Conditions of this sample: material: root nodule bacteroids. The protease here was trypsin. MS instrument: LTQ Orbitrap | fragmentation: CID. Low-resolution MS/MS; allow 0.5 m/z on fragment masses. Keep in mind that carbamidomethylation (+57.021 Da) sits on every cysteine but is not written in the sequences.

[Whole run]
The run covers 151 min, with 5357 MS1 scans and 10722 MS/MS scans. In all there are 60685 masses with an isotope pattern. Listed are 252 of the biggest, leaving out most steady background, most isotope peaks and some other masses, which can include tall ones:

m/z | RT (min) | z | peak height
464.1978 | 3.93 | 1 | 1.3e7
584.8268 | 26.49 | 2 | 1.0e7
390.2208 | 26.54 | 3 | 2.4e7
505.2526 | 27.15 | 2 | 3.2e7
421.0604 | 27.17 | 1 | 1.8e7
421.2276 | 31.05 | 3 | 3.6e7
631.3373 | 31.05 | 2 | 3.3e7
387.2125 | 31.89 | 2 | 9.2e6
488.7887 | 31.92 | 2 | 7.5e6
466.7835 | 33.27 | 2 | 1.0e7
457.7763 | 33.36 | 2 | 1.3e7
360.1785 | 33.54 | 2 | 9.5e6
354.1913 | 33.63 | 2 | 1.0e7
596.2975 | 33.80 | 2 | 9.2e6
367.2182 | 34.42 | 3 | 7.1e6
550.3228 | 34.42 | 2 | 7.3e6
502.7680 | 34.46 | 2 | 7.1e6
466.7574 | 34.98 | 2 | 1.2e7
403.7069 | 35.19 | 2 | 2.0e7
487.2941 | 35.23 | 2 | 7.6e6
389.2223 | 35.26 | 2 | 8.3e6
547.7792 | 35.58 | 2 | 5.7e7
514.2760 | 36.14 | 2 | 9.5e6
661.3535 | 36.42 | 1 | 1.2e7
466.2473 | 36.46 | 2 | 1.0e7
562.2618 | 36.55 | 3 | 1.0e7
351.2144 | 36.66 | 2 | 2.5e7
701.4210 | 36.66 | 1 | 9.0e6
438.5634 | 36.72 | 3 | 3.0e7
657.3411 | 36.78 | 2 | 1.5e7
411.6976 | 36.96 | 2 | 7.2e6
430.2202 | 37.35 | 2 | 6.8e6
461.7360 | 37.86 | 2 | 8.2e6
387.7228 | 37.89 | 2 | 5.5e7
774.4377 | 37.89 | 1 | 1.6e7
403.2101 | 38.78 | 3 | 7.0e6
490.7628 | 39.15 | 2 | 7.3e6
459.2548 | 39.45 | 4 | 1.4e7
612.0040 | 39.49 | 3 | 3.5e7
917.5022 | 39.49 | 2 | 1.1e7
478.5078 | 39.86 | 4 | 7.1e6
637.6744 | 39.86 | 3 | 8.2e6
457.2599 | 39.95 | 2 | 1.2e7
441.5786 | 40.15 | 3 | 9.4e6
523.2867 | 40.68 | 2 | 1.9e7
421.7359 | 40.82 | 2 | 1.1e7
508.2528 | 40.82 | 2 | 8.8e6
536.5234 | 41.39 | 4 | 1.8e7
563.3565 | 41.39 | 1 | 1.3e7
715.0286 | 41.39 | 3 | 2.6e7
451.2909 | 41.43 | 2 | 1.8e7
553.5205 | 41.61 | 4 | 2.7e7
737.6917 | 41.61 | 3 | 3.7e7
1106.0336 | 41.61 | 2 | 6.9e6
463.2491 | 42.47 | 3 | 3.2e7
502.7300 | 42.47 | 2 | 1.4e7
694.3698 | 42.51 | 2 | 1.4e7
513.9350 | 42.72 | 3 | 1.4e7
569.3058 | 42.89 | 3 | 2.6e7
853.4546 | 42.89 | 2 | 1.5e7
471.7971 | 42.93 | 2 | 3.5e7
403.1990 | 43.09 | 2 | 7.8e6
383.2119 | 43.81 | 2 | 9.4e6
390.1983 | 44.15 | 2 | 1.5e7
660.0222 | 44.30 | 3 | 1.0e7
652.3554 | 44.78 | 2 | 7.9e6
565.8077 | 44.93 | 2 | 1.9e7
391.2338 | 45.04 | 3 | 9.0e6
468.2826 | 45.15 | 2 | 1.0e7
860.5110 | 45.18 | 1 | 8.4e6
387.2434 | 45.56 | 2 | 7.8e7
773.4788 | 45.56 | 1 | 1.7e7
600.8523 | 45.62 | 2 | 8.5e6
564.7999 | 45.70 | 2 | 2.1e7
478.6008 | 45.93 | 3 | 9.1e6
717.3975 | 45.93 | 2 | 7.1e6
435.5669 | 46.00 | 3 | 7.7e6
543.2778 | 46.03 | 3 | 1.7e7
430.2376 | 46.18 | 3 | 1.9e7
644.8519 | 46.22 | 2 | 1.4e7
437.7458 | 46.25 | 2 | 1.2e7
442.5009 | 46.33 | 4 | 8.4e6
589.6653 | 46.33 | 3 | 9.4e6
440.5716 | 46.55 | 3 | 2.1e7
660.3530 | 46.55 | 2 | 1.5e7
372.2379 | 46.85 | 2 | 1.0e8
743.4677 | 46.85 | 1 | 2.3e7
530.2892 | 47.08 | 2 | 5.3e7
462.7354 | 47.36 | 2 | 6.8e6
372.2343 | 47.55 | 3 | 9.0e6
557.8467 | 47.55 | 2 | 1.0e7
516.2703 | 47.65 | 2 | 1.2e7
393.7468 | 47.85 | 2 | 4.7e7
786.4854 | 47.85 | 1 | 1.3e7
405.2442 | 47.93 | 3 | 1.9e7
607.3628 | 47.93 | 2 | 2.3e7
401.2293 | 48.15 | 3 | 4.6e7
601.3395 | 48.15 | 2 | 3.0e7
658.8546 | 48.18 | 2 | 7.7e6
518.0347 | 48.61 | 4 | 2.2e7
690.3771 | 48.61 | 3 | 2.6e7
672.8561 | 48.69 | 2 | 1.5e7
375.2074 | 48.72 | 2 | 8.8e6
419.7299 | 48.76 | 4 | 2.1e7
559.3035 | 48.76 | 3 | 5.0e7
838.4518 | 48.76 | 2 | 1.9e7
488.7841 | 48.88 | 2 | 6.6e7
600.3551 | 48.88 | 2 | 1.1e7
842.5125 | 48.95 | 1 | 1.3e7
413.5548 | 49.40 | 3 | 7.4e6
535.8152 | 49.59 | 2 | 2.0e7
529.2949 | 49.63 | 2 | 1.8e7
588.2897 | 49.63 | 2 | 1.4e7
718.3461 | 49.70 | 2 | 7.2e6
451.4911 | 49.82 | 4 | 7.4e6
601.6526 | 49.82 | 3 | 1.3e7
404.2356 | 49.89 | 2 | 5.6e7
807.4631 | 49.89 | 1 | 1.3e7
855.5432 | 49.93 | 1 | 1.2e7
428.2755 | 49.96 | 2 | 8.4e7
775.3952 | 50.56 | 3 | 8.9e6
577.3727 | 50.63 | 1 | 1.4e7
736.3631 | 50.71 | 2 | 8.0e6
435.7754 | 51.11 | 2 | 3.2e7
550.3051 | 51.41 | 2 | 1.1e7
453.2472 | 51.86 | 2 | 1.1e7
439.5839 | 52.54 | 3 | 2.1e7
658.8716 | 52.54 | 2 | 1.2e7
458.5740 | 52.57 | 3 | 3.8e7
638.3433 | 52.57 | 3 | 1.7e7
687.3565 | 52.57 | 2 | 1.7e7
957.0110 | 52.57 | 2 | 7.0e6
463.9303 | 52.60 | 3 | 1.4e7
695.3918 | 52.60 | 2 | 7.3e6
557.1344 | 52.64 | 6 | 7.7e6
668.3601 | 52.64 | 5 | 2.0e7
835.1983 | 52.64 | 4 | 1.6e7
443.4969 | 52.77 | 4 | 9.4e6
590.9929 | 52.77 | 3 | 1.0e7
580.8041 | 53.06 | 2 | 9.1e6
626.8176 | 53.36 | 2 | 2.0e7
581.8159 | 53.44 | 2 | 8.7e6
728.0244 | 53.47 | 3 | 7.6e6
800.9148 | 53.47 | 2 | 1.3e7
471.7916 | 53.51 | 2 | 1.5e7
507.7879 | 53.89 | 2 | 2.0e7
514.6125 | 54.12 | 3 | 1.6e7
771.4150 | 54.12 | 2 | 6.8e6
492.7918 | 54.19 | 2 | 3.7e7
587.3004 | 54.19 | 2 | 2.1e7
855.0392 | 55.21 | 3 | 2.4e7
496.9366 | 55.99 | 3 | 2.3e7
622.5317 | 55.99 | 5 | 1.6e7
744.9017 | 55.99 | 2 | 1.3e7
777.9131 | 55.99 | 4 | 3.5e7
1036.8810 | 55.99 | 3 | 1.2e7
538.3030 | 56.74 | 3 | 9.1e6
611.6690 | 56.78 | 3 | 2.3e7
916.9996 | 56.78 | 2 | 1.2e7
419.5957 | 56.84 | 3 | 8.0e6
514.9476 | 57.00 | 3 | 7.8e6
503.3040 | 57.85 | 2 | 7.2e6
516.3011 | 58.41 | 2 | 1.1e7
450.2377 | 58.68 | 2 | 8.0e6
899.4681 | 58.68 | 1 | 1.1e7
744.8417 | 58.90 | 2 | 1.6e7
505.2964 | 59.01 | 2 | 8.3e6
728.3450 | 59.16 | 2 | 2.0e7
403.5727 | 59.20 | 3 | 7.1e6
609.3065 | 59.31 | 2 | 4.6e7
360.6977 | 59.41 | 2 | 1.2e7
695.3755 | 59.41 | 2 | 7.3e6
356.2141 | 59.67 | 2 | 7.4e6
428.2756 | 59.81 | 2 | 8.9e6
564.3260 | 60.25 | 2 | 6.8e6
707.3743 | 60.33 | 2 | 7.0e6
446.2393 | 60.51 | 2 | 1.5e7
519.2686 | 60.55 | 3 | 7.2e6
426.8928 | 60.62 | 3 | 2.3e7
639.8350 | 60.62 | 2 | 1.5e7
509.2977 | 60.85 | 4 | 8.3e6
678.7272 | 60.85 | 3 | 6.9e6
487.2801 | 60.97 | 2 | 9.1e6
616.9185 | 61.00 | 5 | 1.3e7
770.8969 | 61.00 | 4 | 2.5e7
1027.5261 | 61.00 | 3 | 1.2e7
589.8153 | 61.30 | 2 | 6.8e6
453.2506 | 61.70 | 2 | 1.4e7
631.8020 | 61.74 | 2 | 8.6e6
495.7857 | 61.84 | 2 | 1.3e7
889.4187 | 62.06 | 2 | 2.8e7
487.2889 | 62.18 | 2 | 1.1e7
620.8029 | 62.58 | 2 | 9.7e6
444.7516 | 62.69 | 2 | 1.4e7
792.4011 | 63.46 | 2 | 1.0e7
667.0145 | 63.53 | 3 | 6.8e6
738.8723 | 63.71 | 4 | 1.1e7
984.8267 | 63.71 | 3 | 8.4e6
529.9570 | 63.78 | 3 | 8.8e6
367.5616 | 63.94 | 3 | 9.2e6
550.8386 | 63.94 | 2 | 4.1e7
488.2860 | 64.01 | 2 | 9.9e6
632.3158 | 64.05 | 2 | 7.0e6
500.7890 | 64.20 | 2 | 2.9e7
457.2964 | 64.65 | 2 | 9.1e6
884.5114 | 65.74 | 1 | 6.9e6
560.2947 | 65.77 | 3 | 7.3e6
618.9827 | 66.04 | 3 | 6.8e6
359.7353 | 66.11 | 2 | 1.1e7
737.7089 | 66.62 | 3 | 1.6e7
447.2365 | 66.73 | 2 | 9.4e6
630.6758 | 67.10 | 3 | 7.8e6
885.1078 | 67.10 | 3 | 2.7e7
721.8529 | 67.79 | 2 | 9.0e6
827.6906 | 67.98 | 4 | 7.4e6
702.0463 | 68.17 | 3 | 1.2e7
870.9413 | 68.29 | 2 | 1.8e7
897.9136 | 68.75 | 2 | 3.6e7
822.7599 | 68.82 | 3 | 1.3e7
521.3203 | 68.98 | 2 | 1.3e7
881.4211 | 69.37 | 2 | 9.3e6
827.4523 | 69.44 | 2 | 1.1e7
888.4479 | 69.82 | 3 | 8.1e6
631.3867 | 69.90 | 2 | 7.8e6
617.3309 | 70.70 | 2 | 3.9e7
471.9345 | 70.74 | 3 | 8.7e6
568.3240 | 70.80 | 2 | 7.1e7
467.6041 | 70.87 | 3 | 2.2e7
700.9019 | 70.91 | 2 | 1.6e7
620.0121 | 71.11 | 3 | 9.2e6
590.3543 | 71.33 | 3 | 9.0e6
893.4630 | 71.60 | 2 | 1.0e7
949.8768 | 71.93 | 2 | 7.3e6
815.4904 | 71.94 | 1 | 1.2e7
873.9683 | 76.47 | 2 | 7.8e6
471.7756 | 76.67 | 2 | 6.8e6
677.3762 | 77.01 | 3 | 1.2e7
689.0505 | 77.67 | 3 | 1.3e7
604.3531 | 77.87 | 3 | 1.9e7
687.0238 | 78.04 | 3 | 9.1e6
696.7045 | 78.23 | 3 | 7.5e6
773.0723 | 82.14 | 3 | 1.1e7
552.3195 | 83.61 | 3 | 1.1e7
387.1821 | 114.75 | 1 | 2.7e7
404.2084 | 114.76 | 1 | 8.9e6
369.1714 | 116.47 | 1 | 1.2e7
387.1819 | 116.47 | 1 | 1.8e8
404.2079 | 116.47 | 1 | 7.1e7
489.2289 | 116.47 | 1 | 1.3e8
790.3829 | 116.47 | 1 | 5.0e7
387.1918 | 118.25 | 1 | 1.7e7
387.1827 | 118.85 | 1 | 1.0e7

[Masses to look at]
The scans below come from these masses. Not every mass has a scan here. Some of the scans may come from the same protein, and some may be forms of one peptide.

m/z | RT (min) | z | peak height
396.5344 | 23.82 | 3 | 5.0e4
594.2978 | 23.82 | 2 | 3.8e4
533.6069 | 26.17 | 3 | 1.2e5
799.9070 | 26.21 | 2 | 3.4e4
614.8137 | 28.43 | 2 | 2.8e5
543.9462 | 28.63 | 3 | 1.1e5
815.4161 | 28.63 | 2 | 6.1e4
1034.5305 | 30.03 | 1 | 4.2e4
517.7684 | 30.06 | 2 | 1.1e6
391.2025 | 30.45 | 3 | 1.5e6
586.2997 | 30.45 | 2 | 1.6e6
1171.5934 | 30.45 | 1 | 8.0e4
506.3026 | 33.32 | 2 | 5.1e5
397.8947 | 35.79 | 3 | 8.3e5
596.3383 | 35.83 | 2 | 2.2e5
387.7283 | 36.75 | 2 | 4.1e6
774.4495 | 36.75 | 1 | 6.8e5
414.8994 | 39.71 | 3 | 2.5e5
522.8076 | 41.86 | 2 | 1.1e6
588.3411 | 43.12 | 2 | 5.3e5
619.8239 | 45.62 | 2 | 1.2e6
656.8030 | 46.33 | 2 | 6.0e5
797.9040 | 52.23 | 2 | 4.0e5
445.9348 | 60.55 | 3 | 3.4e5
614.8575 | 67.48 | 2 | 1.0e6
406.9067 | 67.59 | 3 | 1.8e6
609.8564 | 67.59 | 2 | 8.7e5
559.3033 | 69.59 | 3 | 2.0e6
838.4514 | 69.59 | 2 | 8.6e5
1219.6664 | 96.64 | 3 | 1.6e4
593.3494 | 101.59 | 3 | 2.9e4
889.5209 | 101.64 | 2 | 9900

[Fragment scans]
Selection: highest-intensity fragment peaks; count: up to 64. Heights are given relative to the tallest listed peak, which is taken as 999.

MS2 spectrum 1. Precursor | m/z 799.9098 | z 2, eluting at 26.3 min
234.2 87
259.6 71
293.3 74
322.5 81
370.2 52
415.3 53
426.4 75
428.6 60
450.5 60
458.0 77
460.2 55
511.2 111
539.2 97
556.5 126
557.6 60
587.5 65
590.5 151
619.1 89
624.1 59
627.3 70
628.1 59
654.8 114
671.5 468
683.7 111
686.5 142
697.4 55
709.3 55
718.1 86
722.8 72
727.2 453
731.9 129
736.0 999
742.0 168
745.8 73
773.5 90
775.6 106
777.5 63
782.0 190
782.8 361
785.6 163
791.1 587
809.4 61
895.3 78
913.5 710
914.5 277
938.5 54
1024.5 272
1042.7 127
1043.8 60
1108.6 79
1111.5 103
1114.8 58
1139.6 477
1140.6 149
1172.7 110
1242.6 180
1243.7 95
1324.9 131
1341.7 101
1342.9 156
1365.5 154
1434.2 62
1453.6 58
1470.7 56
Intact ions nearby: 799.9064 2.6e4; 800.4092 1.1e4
Top hit: KEVAEEPAREPESK
Chance of being right: 0.99
Fragment matches:
y2 234.2
y4 460.2
b5-H2O 539.2
b11^2 619.1
y12^2 671.5
b12^2 683.7
b6 686.5
b13^2 or y13-H2O^2 727.2
y13^2 736.0
prec-H2O^2 791.1
y8 913.5
y8 13C 914.5
y9-H2O 1024.5
y9 1042.7
y9 13C 1043.8
b10 1139.6
b10 13C 1140.6
y11 1242.6
y11 13C 1243.7
y12 1341.7
b12 1365.5
y13-NH3 1453.6
y13 1470.7

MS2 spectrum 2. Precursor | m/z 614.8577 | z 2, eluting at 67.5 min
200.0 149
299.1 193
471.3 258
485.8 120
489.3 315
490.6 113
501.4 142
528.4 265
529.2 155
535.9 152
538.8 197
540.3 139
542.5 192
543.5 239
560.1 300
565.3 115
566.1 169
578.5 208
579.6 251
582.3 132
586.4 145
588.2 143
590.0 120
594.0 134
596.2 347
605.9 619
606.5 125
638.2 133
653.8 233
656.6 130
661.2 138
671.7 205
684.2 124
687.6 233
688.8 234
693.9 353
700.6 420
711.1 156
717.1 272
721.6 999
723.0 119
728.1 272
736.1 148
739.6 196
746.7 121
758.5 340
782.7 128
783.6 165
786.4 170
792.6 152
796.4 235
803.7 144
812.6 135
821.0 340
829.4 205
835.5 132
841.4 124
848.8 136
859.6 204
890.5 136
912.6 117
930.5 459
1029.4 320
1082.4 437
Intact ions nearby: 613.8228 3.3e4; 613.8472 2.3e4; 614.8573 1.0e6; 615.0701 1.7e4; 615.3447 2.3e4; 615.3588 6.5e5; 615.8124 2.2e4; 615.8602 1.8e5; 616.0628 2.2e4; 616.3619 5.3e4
Top hit: AQVATAWILQK
Chance of being right: 0.99
Fragment matches:
b2 200.0
b3 299.1
b5 471.3
y4 501.4
y10^2 579.6
prec-H2O^2 605.9
y6 758.5
b8 841.4
y7 859.6
y8-H2O 912.6
y8 930.5
y9 1029.4
b10 1082.4

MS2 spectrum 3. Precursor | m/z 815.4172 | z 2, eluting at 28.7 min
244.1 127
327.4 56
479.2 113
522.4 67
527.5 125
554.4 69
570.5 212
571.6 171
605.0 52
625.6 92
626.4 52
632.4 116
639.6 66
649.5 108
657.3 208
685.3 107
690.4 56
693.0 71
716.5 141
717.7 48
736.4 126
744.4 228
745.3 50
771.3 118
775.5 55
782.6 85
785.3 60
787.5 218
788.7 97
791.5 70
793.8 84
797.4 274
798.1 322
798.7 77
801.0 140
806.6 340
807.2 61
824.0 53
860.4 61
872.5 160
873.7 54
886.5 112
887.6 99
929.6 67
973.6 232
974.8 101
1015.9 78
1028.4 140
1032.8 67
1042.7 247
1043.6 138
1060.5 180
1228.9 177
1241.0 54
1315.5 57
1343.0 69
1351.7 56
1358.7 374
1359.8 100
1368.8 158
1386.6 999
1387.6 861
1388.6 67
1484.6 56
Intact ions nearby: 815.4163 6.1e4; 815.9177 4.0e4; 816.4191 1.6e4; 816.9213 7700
Top hit: ASSREAAAAGTSPTGAPK
Chance of being right: 0.99
Fragment matches:
y2 244.1
y11^2 479.2
y6 570.5
y7 657.3
y15^2 693.0
a8 716.5
y16^2 736.4
b8 744.4
b8 13C 745.3
a9 787.5
b9-H2O or y9-H2O 797.4
prec-H2O^2 806.6
b10 872.5
y10 886.5
b11 973.6
y12 1028.4
b12-H2O 1042.7
b12-H2O 13C 1043.6
b12 1060.5
y14 1228.9
b15 1315.5
a16 1358.7
b16-H2O 1368.8
b16 1386.6
b16 13C 1387.6

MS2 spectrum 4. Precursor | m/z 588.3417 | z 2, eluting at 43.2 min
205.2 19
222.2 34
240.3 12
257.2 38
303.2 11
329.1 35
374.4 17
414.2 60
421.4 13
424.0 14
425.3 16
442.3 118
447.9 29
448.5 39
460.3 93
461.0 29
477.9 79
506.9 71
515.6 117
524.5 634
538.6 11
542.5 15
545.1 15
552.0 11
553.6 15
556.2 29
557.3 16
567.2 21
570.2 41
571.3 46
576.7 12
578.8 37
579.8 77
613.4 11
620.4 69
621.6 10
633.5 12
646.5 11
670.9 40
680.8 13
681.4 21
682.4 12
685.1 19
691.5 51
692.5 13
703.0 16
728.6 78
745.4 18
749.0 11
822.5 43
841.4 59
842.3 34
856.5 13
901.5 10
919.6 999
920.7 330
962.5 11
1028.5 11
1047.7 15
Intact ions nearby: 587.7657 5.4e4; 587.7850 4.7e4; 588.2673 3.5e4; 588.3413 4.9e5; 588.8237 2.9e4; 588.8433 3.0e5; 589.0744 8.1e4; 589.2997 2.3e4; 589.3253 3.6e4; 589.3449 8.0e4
Top hit: KKPMAGFIAGR
Chance of being right: 0.99
Fragment matches:
b2 257.2
y9^2 460.3
y10^2 524.5
y6 620.4
y6 13C 621.6
y7 691.5
y7 13C 692.5
y8 822.5
y9 919.6
y9 13C 920.7

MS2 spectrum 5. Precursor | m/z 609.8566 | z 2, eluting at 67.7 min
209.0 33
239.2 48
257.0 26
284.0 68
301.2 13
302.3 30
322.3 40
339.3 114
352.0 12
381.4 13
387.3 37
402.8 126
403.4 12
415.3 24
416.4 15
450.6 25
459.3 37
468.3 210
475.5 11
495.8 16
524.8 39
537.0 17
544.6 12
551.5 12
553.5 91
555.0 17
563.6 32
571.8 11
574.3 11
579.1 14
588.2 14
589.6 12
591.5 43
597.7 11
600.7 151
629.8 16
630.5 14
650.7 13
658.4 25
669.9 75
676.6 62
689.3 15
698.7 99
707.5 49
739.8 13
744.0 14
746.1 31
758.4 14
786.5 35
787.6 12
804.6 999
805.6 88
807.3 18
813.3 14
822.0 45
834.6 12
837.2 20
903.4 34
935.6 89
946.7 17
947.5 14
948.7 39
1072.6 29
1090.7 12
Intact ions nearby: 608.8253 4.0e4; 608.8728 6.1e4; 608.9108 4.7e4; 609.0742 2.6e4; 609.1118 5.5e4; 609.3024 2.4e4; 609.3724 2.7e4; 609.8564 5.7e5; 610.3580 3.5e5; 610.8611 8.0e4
Top hit: IGIMPGSIFRK
Chance of being right: 0.99
Fragment matches:
a4 387.3
y7^2 402.8
b4 415.3
y8^2 468.3
y9^2 524.8
y10^2 553.5
y4 563.6
prec-H2O^2 600.7
y6 707.5
y7-H2O 786.5
y7 804.6
y7 13C 805.6
y8 935.6
b10 1072.6

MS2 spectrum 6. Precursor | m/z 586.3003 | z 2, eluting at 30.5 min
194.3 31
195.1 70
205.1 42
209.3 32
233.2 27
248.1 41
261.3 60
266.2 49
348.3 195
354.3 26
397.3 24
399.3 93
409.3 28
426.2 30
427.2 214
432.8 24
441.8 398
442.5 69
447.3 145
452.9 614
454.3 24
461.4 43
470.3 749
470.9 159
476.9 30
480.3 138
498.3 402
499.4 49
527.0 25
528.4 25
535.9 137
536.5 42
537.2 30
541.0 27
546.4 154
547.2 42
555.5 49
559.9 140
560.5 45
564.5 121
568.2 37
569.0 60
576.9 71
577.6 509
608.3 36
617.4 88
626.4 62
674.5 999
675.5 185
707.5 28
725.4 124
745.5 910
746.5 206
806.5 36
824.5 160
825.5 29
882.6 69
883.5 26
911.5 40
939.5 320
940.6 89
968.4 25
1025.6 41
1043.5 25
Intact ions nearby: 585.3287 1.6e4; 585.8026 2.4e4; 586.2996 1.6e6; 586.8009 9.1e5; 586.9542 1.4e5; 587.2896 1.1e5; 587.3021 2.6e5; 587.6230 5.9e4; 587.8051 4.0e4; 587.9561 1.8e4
Top hit: TMGHAGAVVSGGK
Chance of being right: 0.99
Fragment matches:
a2 205.1
b2 233.2
y3 261.3
y4 348.3
a4 399.3
b4-H2O 409.3
b4 427.2
y10^2 441.8
y5 447.3
y11^2 or a5 470.3
b5-H2O 480.3
b5 498.3
b5 13C 499.4
y6-H2O 528.4
y12^2 535.9
y6 546.4
y6 13C 547.2
prec-H2O^2 577.6
b7-H2O 608.3
y7 617.4
b7 626.4
y8 674.5
y8 13C 675.5
b8-H2O 707.5
b8 725.4
y9 745.5
y9 13C 746.5
b9-H2O 806.5
b9 824.5
b9 13C 825.5
y10 882.6
b10 911.5
y11 939.5
y11 13C 940.6
b11 968.4
b12 1025.6

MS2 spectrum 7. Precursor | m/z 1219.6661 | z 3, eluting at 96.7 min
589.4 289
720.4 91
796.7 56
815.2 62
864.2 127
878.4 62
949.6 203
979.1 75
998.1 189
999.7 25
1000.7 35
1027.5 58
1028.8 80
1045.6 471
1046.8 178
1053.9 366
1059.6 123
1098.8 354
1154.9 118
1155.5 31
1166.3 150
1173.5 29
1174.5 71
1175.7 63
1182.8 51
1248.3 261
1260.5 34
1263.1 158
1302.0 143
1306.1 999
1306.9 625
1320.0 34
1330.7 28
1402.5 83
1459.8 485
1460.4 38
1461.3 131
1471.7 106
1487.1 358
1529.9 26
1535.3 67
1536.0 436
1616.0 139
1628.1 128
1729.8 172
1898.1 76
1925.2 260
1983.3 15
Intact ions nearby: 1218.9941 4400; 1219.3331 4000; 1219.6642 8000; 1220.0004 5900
Top hit: no confident match

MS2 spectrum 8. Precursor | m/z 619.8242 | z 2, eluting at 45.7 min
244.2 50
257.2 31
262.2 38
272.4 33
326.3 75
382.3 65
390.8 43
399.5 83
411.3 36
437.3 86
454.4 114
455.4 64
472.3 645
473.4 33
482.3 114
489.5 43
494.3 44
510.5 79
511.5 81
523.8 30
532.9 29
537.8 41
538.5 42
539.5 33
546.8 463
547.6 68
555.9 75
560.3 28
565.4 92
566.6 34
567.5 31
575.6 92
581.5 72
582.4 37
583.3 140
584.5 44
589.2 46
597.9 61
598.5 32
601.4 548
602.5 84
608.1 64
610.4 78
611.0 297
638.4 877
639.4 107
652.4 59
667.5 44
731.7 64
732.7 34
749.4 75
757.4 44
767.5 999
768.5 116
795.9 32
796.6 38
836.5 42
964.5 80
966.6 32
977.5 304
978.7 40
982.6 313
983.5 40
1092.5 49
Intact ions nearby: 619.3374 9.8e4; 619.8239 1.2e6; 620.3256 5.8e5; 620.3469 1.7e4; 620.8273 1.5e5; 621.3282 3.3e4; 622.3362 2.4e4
Top hit: AGKPQGVEPLDGA
Chance of being right: 0.99
Fragment matches:
y3-H2O 244.2
b3 257.2
y3 262.2
a4 326.3
a5 454.4
y5 472.3
y5 13C 473.4
b5 482.3
b11^2 or y11-H2O^2 546.8
y11^2 555.9
b12^2 or y12-H2O^2 575.6
y6-H2O 583.3
y6 601.4
y6 13C 602.5
a7 610.4
prec-H2O^2 611.0
b7 638.4
b7 13C 639.4
b8-H2O 749.4
y8 757.4
b8 767.5
b8 13C 768.5
y10-H2O 964.5
b10 977.5
y10 982.6
y10 13C 983.5

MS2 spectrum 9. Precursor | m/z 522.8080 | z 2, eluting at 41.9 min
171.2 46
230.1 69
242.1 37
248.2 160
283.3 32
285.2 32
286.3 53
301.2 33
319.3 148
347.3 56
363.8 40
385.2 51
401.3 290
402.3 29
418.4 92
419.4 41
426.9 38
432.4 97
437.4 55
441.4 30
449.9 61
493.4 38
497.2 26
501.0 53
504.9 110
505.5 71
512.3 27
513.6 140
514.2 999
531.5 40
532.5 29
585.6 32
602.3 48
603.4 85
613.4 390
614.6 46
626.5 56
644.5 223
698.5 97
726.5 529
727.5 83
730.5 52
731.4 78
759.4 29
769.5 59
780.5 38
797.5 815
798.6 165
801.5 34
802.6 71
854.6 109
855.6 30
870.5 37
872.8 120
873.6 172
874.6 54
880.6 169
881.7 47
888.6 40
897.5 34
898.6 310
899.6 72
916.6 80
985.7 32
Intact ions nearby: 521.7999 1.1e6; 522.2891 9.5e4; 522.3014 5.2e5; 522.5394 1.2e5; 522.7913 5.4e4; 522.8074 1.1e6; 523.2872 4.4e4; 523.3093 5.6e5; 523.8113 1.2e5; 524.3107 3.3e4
Top hit: REDIVLATK
Chance of being right: 0.98
Fragment matches:
y2 248.2
b2 286.3
y3 319.3
b3 401.3
b3 13C 402.3
y4 432.4
prec-H2O^2 514.2
y5 531.5
b5 613.4
b5 13C 614.6
y6-H2O 626.5
y6 644.5
a6 698.5
b6 726.5
b6 13C 727.5
a7 769.5
b7-NH3 780.5
b7 797.5
b7 13C 798.6
b8-H2O 880.6
b8-H2O 13C 881.7
y8 888.6
b8 898.6
b8 13C 899.6

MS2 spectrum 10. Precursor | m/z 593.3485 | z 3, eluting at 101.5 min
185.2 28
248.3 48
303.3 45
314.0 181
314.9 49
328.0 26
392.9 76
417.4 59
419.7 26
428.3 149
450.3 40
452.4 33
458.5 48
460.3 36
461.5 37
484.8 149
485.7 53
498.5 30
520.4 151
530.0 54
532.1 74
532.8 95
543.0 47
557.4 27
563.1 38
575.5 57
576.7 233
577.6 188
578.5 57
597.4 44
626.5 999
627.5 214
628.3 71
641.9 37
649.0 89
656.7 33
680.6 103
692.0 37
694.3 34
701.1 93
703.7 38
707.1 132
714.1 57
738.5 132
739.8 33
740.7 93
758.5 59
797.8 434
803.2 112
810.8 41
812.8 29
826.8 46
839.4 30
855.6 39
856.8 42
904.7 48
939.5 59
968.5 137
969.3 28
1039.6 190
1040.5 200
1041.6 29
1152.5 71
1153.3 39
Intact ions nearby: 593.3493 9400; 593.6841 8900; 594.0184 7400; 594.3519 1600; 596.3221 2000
Top hit: IAPIMAEIEALPLLQR
Chance of being right: 0.99
Fragment matches:
b2 185.2
y2 303.3
y5^2 314.0
b9^2 484.8
b10^2 520.4
b11^2 576.7
b6 597.4
y5 626.5
y5 13C 627.5
b14^2 738.5
y14^2 797.8
b8 839.4
y8 939.5
b9 968.5
b10 1039.6
b11 1152.5
b11 13C 1153.3

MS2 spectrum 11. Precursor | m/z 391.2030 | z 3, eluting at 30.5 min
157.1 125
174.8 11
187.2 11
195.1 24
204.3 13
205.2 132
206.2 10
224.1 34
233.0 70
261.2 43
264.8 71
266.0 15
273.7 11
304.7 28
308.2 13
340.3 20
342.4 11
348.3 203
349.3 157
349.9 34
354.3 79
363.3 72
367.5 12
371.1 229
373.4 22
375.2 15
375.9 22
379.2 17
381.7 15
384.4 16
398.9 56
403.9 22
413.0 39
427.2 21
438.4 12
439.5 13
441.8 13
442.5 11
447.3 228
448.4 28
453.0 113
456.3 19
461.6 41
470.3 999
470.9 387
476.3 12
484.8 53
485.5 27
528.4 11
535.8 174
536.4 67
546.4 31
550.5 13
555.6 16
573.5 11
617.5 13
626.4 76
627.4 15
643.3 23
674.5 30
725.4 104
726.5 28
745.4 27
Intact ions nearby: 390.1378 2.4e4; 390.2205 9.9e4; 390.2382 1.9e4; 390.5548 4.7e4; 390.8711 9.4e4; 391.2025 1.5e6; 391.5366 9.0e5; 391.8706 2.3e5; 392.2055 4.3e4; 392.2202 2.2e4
The same neutral mass as scan 6, at another charge and at about the same time. Shared peaks include scan 6's b8, y3, y4, y5, y6, y8, y9 and y12^2.
Top hit: TMGHAGAVVSGGK
Chance of being right: 0.99
Fragment matches:
a2 205.2
y3 261.2
y4 348.3
b8^2 363.3
y9^2 373.4
b9^2 413.0
b4 427.2
y5 447.3
y5 13C 448.4
y11^2 470.3
b11^2 484.8
y12^2 535.8
y6 546.4
b7 626.4
b7 13C 627.4
y8 674.5
b8 725.4
b8 13C 726.5
y9 745.4

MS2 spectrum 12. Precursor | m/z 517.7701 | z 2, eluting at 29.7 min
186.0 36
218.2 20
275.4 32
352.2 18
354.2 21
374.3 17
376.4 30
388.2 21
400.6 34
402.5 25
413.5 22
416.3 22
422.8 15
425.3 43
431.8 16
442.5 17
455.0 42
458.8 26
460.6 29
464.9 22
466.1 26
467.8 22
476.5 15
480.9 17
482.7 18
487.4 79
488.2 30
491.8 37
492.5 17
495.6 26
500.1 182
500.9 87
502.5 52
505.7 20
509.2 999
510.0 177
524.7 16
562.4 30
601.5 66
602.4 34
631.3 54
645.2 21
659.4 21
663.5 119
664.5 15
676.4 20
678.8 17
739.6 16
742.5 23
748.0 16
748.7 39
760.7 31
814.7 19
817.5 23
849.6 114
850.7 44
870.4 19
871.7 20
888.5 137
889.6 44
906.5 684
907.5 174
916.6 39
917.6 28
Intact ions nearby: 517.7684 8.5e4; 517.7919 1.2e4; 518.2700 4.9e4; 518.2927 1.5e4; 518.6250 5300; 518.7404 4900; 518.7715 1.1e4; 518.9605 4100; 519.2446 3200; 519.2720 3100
Top hit: KGGETWTGAK
Chance of being right: 0.99
Fragment matches:
y3 275.4
b4-H2O 354.2
y4 376.4
prec-H2O^2 509.2
y5 562.4
b6 659.4
y6 663.5
y6 13C 664.5
b7-H2O 742.5
b7 760.7
b8 817.5
y8 849.6
y8 13C 850.7
b9-NH3 871.7
b9 888.5
y9 906.5
y9 13C 907.5

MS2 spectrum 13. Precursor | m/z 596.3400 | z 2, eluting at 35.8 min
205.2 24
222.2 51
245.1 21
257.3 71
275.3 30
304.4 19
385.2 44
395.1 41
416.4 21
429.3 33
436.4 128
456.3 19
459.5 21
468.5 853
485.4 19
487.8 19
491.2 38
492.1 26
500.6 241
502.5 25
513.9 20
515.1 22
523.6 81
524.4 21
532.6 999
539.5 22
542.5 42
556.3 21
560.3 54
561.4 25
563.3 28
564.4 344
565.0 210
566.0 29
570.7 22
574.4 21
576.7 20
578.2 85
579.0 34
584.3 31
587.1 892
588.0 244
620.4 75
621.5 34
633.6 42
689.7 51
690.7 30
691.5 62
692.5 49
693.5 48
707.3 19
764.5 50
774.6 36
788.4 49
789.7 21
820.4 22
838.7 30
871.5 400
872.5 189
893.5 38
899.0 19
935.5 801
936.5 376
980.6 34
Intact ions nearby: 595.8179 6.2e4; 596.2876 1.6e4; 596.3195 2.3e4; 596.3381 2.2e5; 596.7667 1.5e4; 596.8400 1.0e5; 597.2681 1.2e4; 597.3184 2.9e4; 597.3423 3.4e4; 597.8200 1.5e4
Compared with scan 4, the neutral mass is about 16.00 Da heavier. Shared peaks include that scan's b2, y6 and y7. Shifted by that mass, divided by the ion's charge: scan 4's y9 to 935.5, y9^2 to 468.5, y10^2 to 532.6.
Top hit: KKPM[Oxidation]AGFIAGR
Chance of being right: 0.95
Fragment matches:
b2 257.3
y4 416.4
b8-H2O^2 436.4
y9^2 468.5
b10-H2O^2 500.6
y10^2 532.6
y5 563.3
prec-H2O^2 587.1
y6 620.4
y6 13C 621.5
y7 691.5
b8-H2O 871.5
y9 935.5
y9 13C 936.5

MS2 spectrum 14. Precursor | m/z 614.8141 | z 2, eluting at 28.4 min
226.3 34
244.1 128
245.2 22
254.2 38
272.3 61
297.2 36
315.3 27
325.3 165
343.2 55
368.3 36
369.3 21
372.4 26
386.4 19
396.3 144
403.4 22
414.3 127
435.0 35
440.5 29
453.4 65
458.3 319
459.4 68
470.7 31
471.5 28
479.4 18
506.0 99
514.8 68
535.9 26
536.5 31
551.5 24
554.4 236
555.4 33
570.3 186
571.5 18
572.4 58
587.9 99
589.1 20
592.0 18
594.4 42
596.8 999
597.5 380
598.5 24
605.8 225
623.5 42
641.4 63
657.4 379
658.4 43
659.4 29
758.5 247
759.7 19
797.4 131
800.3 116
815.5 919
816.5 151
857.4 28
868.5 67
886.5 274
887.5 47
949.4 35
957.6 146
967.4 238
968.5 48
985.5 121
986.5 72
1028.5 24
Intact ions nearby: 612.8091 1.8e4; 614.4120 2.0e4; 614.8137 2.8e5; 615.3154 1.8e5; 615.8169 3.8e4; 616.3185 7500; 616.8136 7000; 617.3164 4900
Against scan 3, the neutral mass is about 401.21 Da lighter. The peaks in common include that scan's y6, y7, y10 and y12. Moved by the same mass: that scan's b8 to 343.2 (b4 here), b11 to 572.4 (b7 here), b16 to 985.5 (b12 here).
Top hit: EAAAAGTSPTGAPK
Chance of being right: 0.99
Fragment matches:
y2-H2O 226.3
y2 or a3 244.1
b3-H2O 254.2
b3 272.3
y3-H2O 297.2
b4-H2O 325.3
b4 343.2
y4 372.4
b5-H2O 396.3
b5 414.3
b6-H2O 453.4
y12-H2O^2 506.0
y12^2 514.8
b7-H2O 554.4
b7-H2O 13C 555.4
y6 570.3
y6 13C 571.5
b7 572.4
prec-H2O^2 605.8
b8-H2O 641.4
y7 657.4
y7 13C 658.4
y8 758.5
y8 13C 759.7
y9-H2O 797.4
y9 815.5
y9 13C 816.5
b10 857.4
y10-H2O 868.5
y10 886.5
y10 13C 887.5
y11 957.6
b12-H2O 967.4
b12-H2O 13C 968.5
b12 985.5
b12 13C 986.5
y12 1028.5

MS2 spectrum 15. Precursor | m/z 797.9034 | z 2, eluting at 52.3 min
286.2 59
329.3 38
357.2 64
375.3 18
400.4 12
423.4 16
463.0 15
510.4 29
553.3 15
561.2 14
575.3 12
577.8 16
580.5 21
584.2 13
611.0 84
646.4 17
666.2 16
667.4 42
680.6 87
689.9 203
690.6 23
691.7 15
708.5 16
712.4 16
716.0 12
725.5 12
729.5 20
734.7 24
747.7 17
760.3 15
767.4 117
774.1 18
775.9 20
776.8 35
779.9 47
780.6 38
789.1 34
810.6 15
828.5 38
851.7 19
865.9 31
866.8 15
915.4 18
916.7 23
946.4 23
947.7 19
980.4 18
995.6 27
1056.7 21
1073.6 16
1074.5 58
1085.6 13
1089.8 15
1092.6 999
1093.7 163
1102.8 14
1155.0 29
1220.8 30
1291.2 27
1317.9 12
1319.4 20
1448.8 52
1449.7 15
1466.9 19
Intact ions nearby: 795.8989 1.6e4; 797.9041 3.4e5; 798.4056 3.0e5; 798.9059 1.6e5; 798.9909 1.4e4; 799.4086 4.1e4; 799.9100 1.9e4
Top hit: TDSAKPEVSGLSFEK
Chance of being right: 0.99
Fragment matches:
b3-H2O 286.2
b4-H2O 357.2
y4 510.4
y11^2 611.0
y6 680.6
y13^2 689.9
b7 729.5
y7 767.4
prec-H2O^2 789.1
b8 828.5
y9 995.6
y10-H2O 1074.5
b11 1085.6
y10 1092.6
y10 13C 1093.7
y11 1220.8
b14 1448.8
b14 13C 1449.7

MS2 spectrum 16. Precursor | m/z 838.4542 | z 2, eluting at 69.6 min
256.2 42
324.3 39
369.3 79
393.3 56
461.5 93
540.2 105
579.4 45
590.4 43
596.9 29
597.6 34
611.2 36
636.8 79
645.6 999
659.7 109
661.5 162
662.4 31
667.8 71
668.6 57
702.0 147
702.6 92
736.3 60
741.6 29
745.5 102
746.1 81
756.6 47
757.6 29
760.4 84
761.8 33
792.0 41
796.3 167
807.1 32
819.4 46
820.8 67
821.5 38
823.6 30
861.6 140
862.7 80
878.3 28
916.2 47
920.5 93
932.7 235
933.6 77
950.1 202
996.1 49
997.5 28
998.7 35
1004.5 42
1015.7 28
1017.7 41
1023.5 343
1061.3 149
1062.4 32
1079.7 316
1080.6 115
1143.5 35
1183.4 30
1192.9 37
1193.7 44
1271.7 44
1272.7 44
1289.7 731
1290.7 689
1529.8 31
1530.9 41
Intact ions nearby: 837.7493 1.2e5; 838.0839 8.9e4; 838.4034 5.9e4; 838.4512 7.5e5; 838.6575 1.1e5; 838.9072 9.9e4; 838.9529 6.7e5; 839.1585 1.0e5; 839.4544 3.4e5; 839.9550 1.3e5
Top hit: GESLPIFATVAEGKEK
Chance of being right: 0.99
Fragment matches:
b3-H2O 256.2
b4-H2O 369.3
y4 461.5
y10^2 540.2
b6-H2O 579.4
y5 590.4
y11^2 596.9
y12^2 645.6
y6 661.5
y6 13C 662.4
y13^2 702.0
y14^2 745.5
y7 760.4
y8 861.6
y8 13C 862.7
y9 932.7
y9 13C 933.6
b10 1015.7
y10 1079.7
y10 13C 1080.6
y11 1192.9
y12-H2O 1271.7
y12 1289.7
y12 13C 1290.7
b15 1529.8

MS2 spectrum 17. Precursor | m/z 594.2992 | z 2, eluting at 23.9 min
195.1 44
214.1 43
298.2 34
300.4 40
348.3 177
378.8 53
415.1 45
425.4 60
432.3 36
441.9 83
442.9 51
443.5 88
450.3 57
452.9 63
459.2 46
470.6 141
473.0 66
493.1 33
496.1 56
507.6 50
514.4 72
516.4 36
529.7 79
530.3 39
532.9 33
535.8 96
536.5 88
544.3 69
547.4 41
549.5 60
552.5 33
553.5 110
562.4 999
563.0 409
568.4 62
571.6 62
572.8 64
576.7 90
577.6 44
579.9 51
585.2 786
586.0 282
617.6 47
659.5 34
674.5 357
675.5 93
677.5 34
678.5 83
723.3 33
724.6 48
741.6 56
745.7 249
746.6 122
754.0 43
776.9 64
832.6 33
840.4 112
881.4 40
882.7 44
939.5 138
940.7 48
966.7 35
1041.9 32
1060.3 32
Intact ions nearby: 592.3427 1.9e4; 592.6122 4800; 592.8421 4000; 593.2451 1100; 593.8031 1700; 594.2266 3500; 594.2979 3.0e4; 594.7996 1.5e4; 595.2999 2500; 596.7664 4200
Against scan 11, the neutral mass is about 16.00 Da heavier. Shared peaks include that scan's y4, y8, y9 and y11^2. Shifted by that mass: scan 11's b4 to 443.5, b8 to 741.6.
Top hit: TM[Oxidation]GHAGAVVSGGK
Chance of being right: 0.99
Fragment matches:
y4 348.3
b4-H2O 425.4
y10^2 441.9
b4 443.5
y11^2 470.6
b5 514.4
b6-H2O 553.5
prec-H2O^2 585.2
y7 617.6
y8 674.5
y8 13C 675.5
b8 741.6
y9 745.7
y9 13C 746.6
b9 840.4
y10 882.7
y11 939.5
y11 13C 940.7
b11-H2O 966.7

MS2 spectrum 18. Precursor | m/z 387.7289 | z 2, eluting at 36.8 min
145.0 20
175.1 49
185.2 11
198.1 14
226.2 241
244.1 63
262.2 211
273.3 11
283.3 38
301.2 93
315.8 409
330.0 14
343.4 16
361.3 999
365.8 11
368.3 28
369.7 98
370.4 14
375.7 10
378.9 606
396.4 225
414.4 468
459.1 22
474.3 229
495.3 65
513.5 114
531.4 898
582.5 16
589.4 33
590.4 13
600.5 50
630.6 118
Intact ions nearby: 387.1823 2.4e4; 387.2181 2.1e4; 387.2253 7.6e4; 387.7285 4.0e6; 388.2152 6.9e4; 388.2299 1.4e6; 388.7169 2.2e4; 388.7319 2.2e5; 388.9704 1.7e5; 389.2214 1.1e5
Top hit: GSVGIVSR
Chance of being right: 0.99
Fragment matches:
y1 175.1
b3-H2O 226.2
y2 262.2
b4-H2O 283.3
b4 301.2
y6^2 315.8
y3 361.3
prec-H2O^2 378.9
b5-H2O 396.4
b5 414.4
y4 474.3
b6-H2O 495.3
b6 513.5
y5 531.4
b7 600.5
y6 630.6

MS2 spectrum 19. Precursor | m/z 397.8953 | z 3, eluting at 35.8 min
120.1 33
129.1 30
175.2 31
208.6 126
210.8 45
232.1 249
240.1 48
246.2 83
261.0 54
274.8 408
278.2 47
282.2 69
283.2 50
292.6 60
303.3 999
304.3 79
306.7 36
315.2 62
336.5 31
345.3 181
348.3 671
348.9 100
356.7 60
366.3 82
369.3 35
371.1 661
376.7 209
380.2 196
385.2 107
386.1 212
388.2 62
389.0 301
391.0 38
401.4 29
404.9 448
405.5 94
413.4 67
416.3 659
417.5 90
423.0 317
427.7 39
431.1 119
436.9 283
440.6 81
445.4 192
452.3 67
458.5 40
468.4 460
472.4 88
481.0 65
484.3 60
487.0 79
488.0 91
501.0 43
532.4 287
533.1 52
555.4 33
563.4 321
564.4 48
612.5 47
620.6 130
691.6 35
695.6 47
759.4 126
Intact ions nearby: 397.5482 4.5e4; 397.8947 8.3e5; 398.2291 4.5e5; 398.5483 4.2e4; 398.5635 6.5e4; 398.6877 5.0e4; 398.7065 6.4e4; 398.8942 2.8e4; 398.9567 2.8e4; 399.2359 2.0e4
The same neutral mass as scan 13, in a different charge state and at about the same time. Recurring here: that scan's y4, y5, y9^2 and y10^2.
Top hit: KKPM[Oxidation]AGFIAGR
Chance of being right: 0.98
Fragment matches:
imm(F) 120.1
b2^2 129.1
y1 175.2
y4^2 208.6
y2 232.1
y5^2 282.2
y3 303.3
b7^2 389.0
y4 416.3
y4 13C 417.5
b8^2 445.4
y9^2 468.4
b9^2 481.0
b4-NH3 484.3
y10^2 532.4
b5-NH3 555.4
y5 563.4
y5 13C 564.4
b7-NH3 759.4

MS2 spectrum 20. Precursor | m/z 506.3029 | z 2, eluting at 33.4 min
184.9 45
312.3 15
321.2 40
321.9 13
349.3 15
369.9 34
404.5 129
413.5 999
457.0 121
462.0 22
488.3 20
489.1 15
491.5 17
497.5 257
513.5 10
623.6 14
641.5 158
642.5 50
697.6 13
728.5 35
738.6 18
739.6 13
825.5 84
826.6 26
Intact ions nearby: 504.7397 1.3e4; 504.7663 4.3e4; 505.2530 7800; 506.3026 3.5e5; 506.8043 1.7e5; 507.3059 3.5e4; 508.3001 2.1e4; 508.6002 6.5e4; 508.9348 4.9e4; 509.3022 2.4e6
Top hit: VSPSPARLGK
Chance of being right: 0.99
Fragment matches:
y6^2 321.2
y8-H2O^2 404.5
y8^2 413.5
y9^2 457.0
prec-H2O^2 497.5
y6 641.5
y6 13C 642.5
y7 728.5
y8 825.5
y8 13C 826.6

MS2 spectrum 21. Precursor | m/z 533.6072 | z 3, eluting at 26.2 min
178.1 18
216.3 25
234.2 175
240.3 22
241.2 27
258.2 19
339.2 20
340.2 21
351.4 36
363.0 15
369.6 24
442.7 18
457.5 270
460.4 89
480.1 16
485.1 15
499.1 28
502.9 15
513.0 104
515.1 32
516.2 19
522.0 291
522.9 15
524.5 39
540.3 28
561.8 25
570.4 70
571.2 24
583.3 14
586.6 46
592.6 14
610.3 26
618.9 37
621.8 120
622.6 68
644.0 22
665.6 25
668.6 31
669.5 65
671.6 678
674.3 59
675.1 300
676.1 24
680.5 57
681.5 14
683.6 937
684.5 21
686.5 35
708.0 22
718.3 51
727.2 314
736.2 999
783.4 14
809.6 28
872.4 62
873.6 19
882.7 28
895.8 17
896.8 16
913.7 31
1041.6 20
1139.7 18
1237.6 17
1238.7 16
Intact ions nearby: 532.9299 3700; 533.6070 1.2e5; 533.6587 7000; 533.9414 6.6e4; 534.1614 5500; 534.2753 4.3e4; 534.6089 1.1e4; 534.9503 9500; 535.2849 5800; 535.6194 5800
Same neutral mass as scan 1, in a different charge state and at about the same time. Recurring here: scan 1's b6, b11^2, b12^2, y2, y4, y8, y12^2 and y13^2.
Top hit: KEVAEEPAREPESK
Chance of being right: 0.99
Fragment matches:
y2-H2O 216.3
y2 234.2
b2-H2O 240.3
b2-NH3 241.2
b3-NH3 340.2
y8^2 457.5
y4 460.4
y9-H2O^2 513.0
y9^2 522.0
b5-NH3 540.3
b10^2 570.4
y10^2 586.6
b11^2 618.9
y11^2 621.8
b6-NH3 669.5
y12^2 671.6
b12^2 683.6
b6 686.5
b13^2 727.2
y13^2 736.2
b7 783.4
y8 913.7

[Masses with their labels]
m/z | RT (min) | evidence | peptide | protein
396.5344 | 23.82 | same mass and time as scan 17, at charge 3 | TM[Oxidation]GHAGAVVSGGK | sucD
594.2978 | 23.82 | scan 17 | TM[Oxidation]GHAGAVVSGGK | sucD
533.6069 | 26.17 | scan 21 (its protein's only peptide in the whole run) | KEVAEEPAREPESK | Acetyltransferase component of pyruvate dehydrogenase complex (V7APB2) (rests on one peptide)
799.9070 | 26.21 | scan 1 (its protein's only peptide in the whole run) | KEVAEEPAREPESK | Acetyltransferase component of pyruvate dehydrogenase complex (V7APB2) (rests on one peptide)
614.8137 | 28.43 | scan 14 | EAAAAGTSPTGAPK | Transcriptional regulatory protein ChvI (A0A179BST8)
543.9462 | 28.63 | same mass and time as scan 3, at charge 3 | ASSREAAAAGTSPTGAPK | Transcriptional regulatory protein ChvI (A0A179BST8)
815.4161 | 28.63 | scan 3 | ASSREAAAAGTSPTGAPK | Transcriptional regulatory protein ChvI (A0A179BST8)
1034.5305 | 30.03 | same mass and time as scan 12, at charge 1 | KGGETWTGAK | sucD
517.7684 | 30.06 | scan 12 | KGGETWTGAK | sucD
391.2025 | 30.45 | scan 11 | TMGHAGAVVSGGK | sucD
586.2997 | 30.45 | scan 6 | TMGHAGAVVSGGK | sucD
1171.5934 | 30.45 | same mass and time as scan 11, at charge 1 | TMGHAGAVVSGGK | sucD
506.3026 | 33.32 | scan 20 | VSPSPARLGK | sucD
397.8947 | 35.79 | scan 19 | KKPM[Oxidation]AGFIAGR | sucD
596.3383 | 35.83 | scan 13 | KKPM[Oxidation]AGFIAGR | sucD
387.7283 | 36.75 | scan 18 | GSVGIVSR | sucD
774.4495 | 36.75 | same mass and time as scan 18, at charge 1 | GSVGIVSR | sucD
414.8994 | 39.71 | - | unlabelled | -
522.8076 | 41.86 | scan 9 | REDIVLATK | Alcohol dehydrogenase (A0A154IM03)
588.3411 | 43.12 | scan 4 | KKPMAGFIAGR | sucD
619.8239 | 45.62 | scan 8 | AGKPQGVEPLDGA | xseB
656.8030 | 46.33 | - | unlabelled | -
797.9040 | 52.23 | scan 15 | TDSAKPEVSGLSFEK | xseB
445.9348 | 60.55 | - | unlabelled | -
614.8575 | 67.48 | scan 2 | AQVATAWILQK | Alcohol dehydrogenase (A0A154IM03)
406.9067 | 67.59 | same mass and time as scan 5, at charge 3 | IGIMPGSIFRK | sucD
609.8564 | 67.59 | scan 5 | IGIMPGSIFRK | sucD
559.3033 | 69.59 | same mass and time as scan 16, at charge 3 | GESLPIFATVAEGKEK | sucD
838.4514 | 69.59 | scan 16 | GESLPIFATVAEGKEK | sucD
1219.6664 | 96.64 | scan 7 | unlabelled | -
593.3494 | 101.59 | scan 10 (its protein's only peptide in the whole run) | IAPIMAEIEALPLLQR | Aminopyrimidine aminohydrolase (A0AAE2ST62) (rests on one peptide)
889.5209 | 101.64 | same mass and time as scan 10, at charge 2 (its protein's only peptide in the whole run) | IAPIMAEIEALPLLQR | Aminopyrimidine aminohydrolase (A0AAE2ST62) (rests on one peptide)

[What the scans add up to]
- Scans 2 and 9: 2 peptides of Alcohol dehydrogenase (A4A59_00835, A0A154IM03). These scans cover residues 80-88 and 268-278 of its 326 residues.
- Scans 3 and 14: 2 peptides of Transcriptional regulatory protein ChvI (A4U53_21465, A0A179BST8). These scans cover residues 125-142 of its 250 residues.
- Scans 4, 5, 6, 11, 12, 13, 16, 17, 18, 19 and 20: 7 peptides of Succinate--CoA ligase [ADP-forming] subunit alpha (sucD, A0A154ILX4). These scans cover residues 44-69, 141-159, 237-247, 254-266 and 283-292 of its 300 residues.
- Scans 8 and 15: 2 peptides of Exodeoxyribonuclease 7 small subunit (xseB, B5ZS73). These scans cover residues 2-16 and 71-83 of its 83 residues.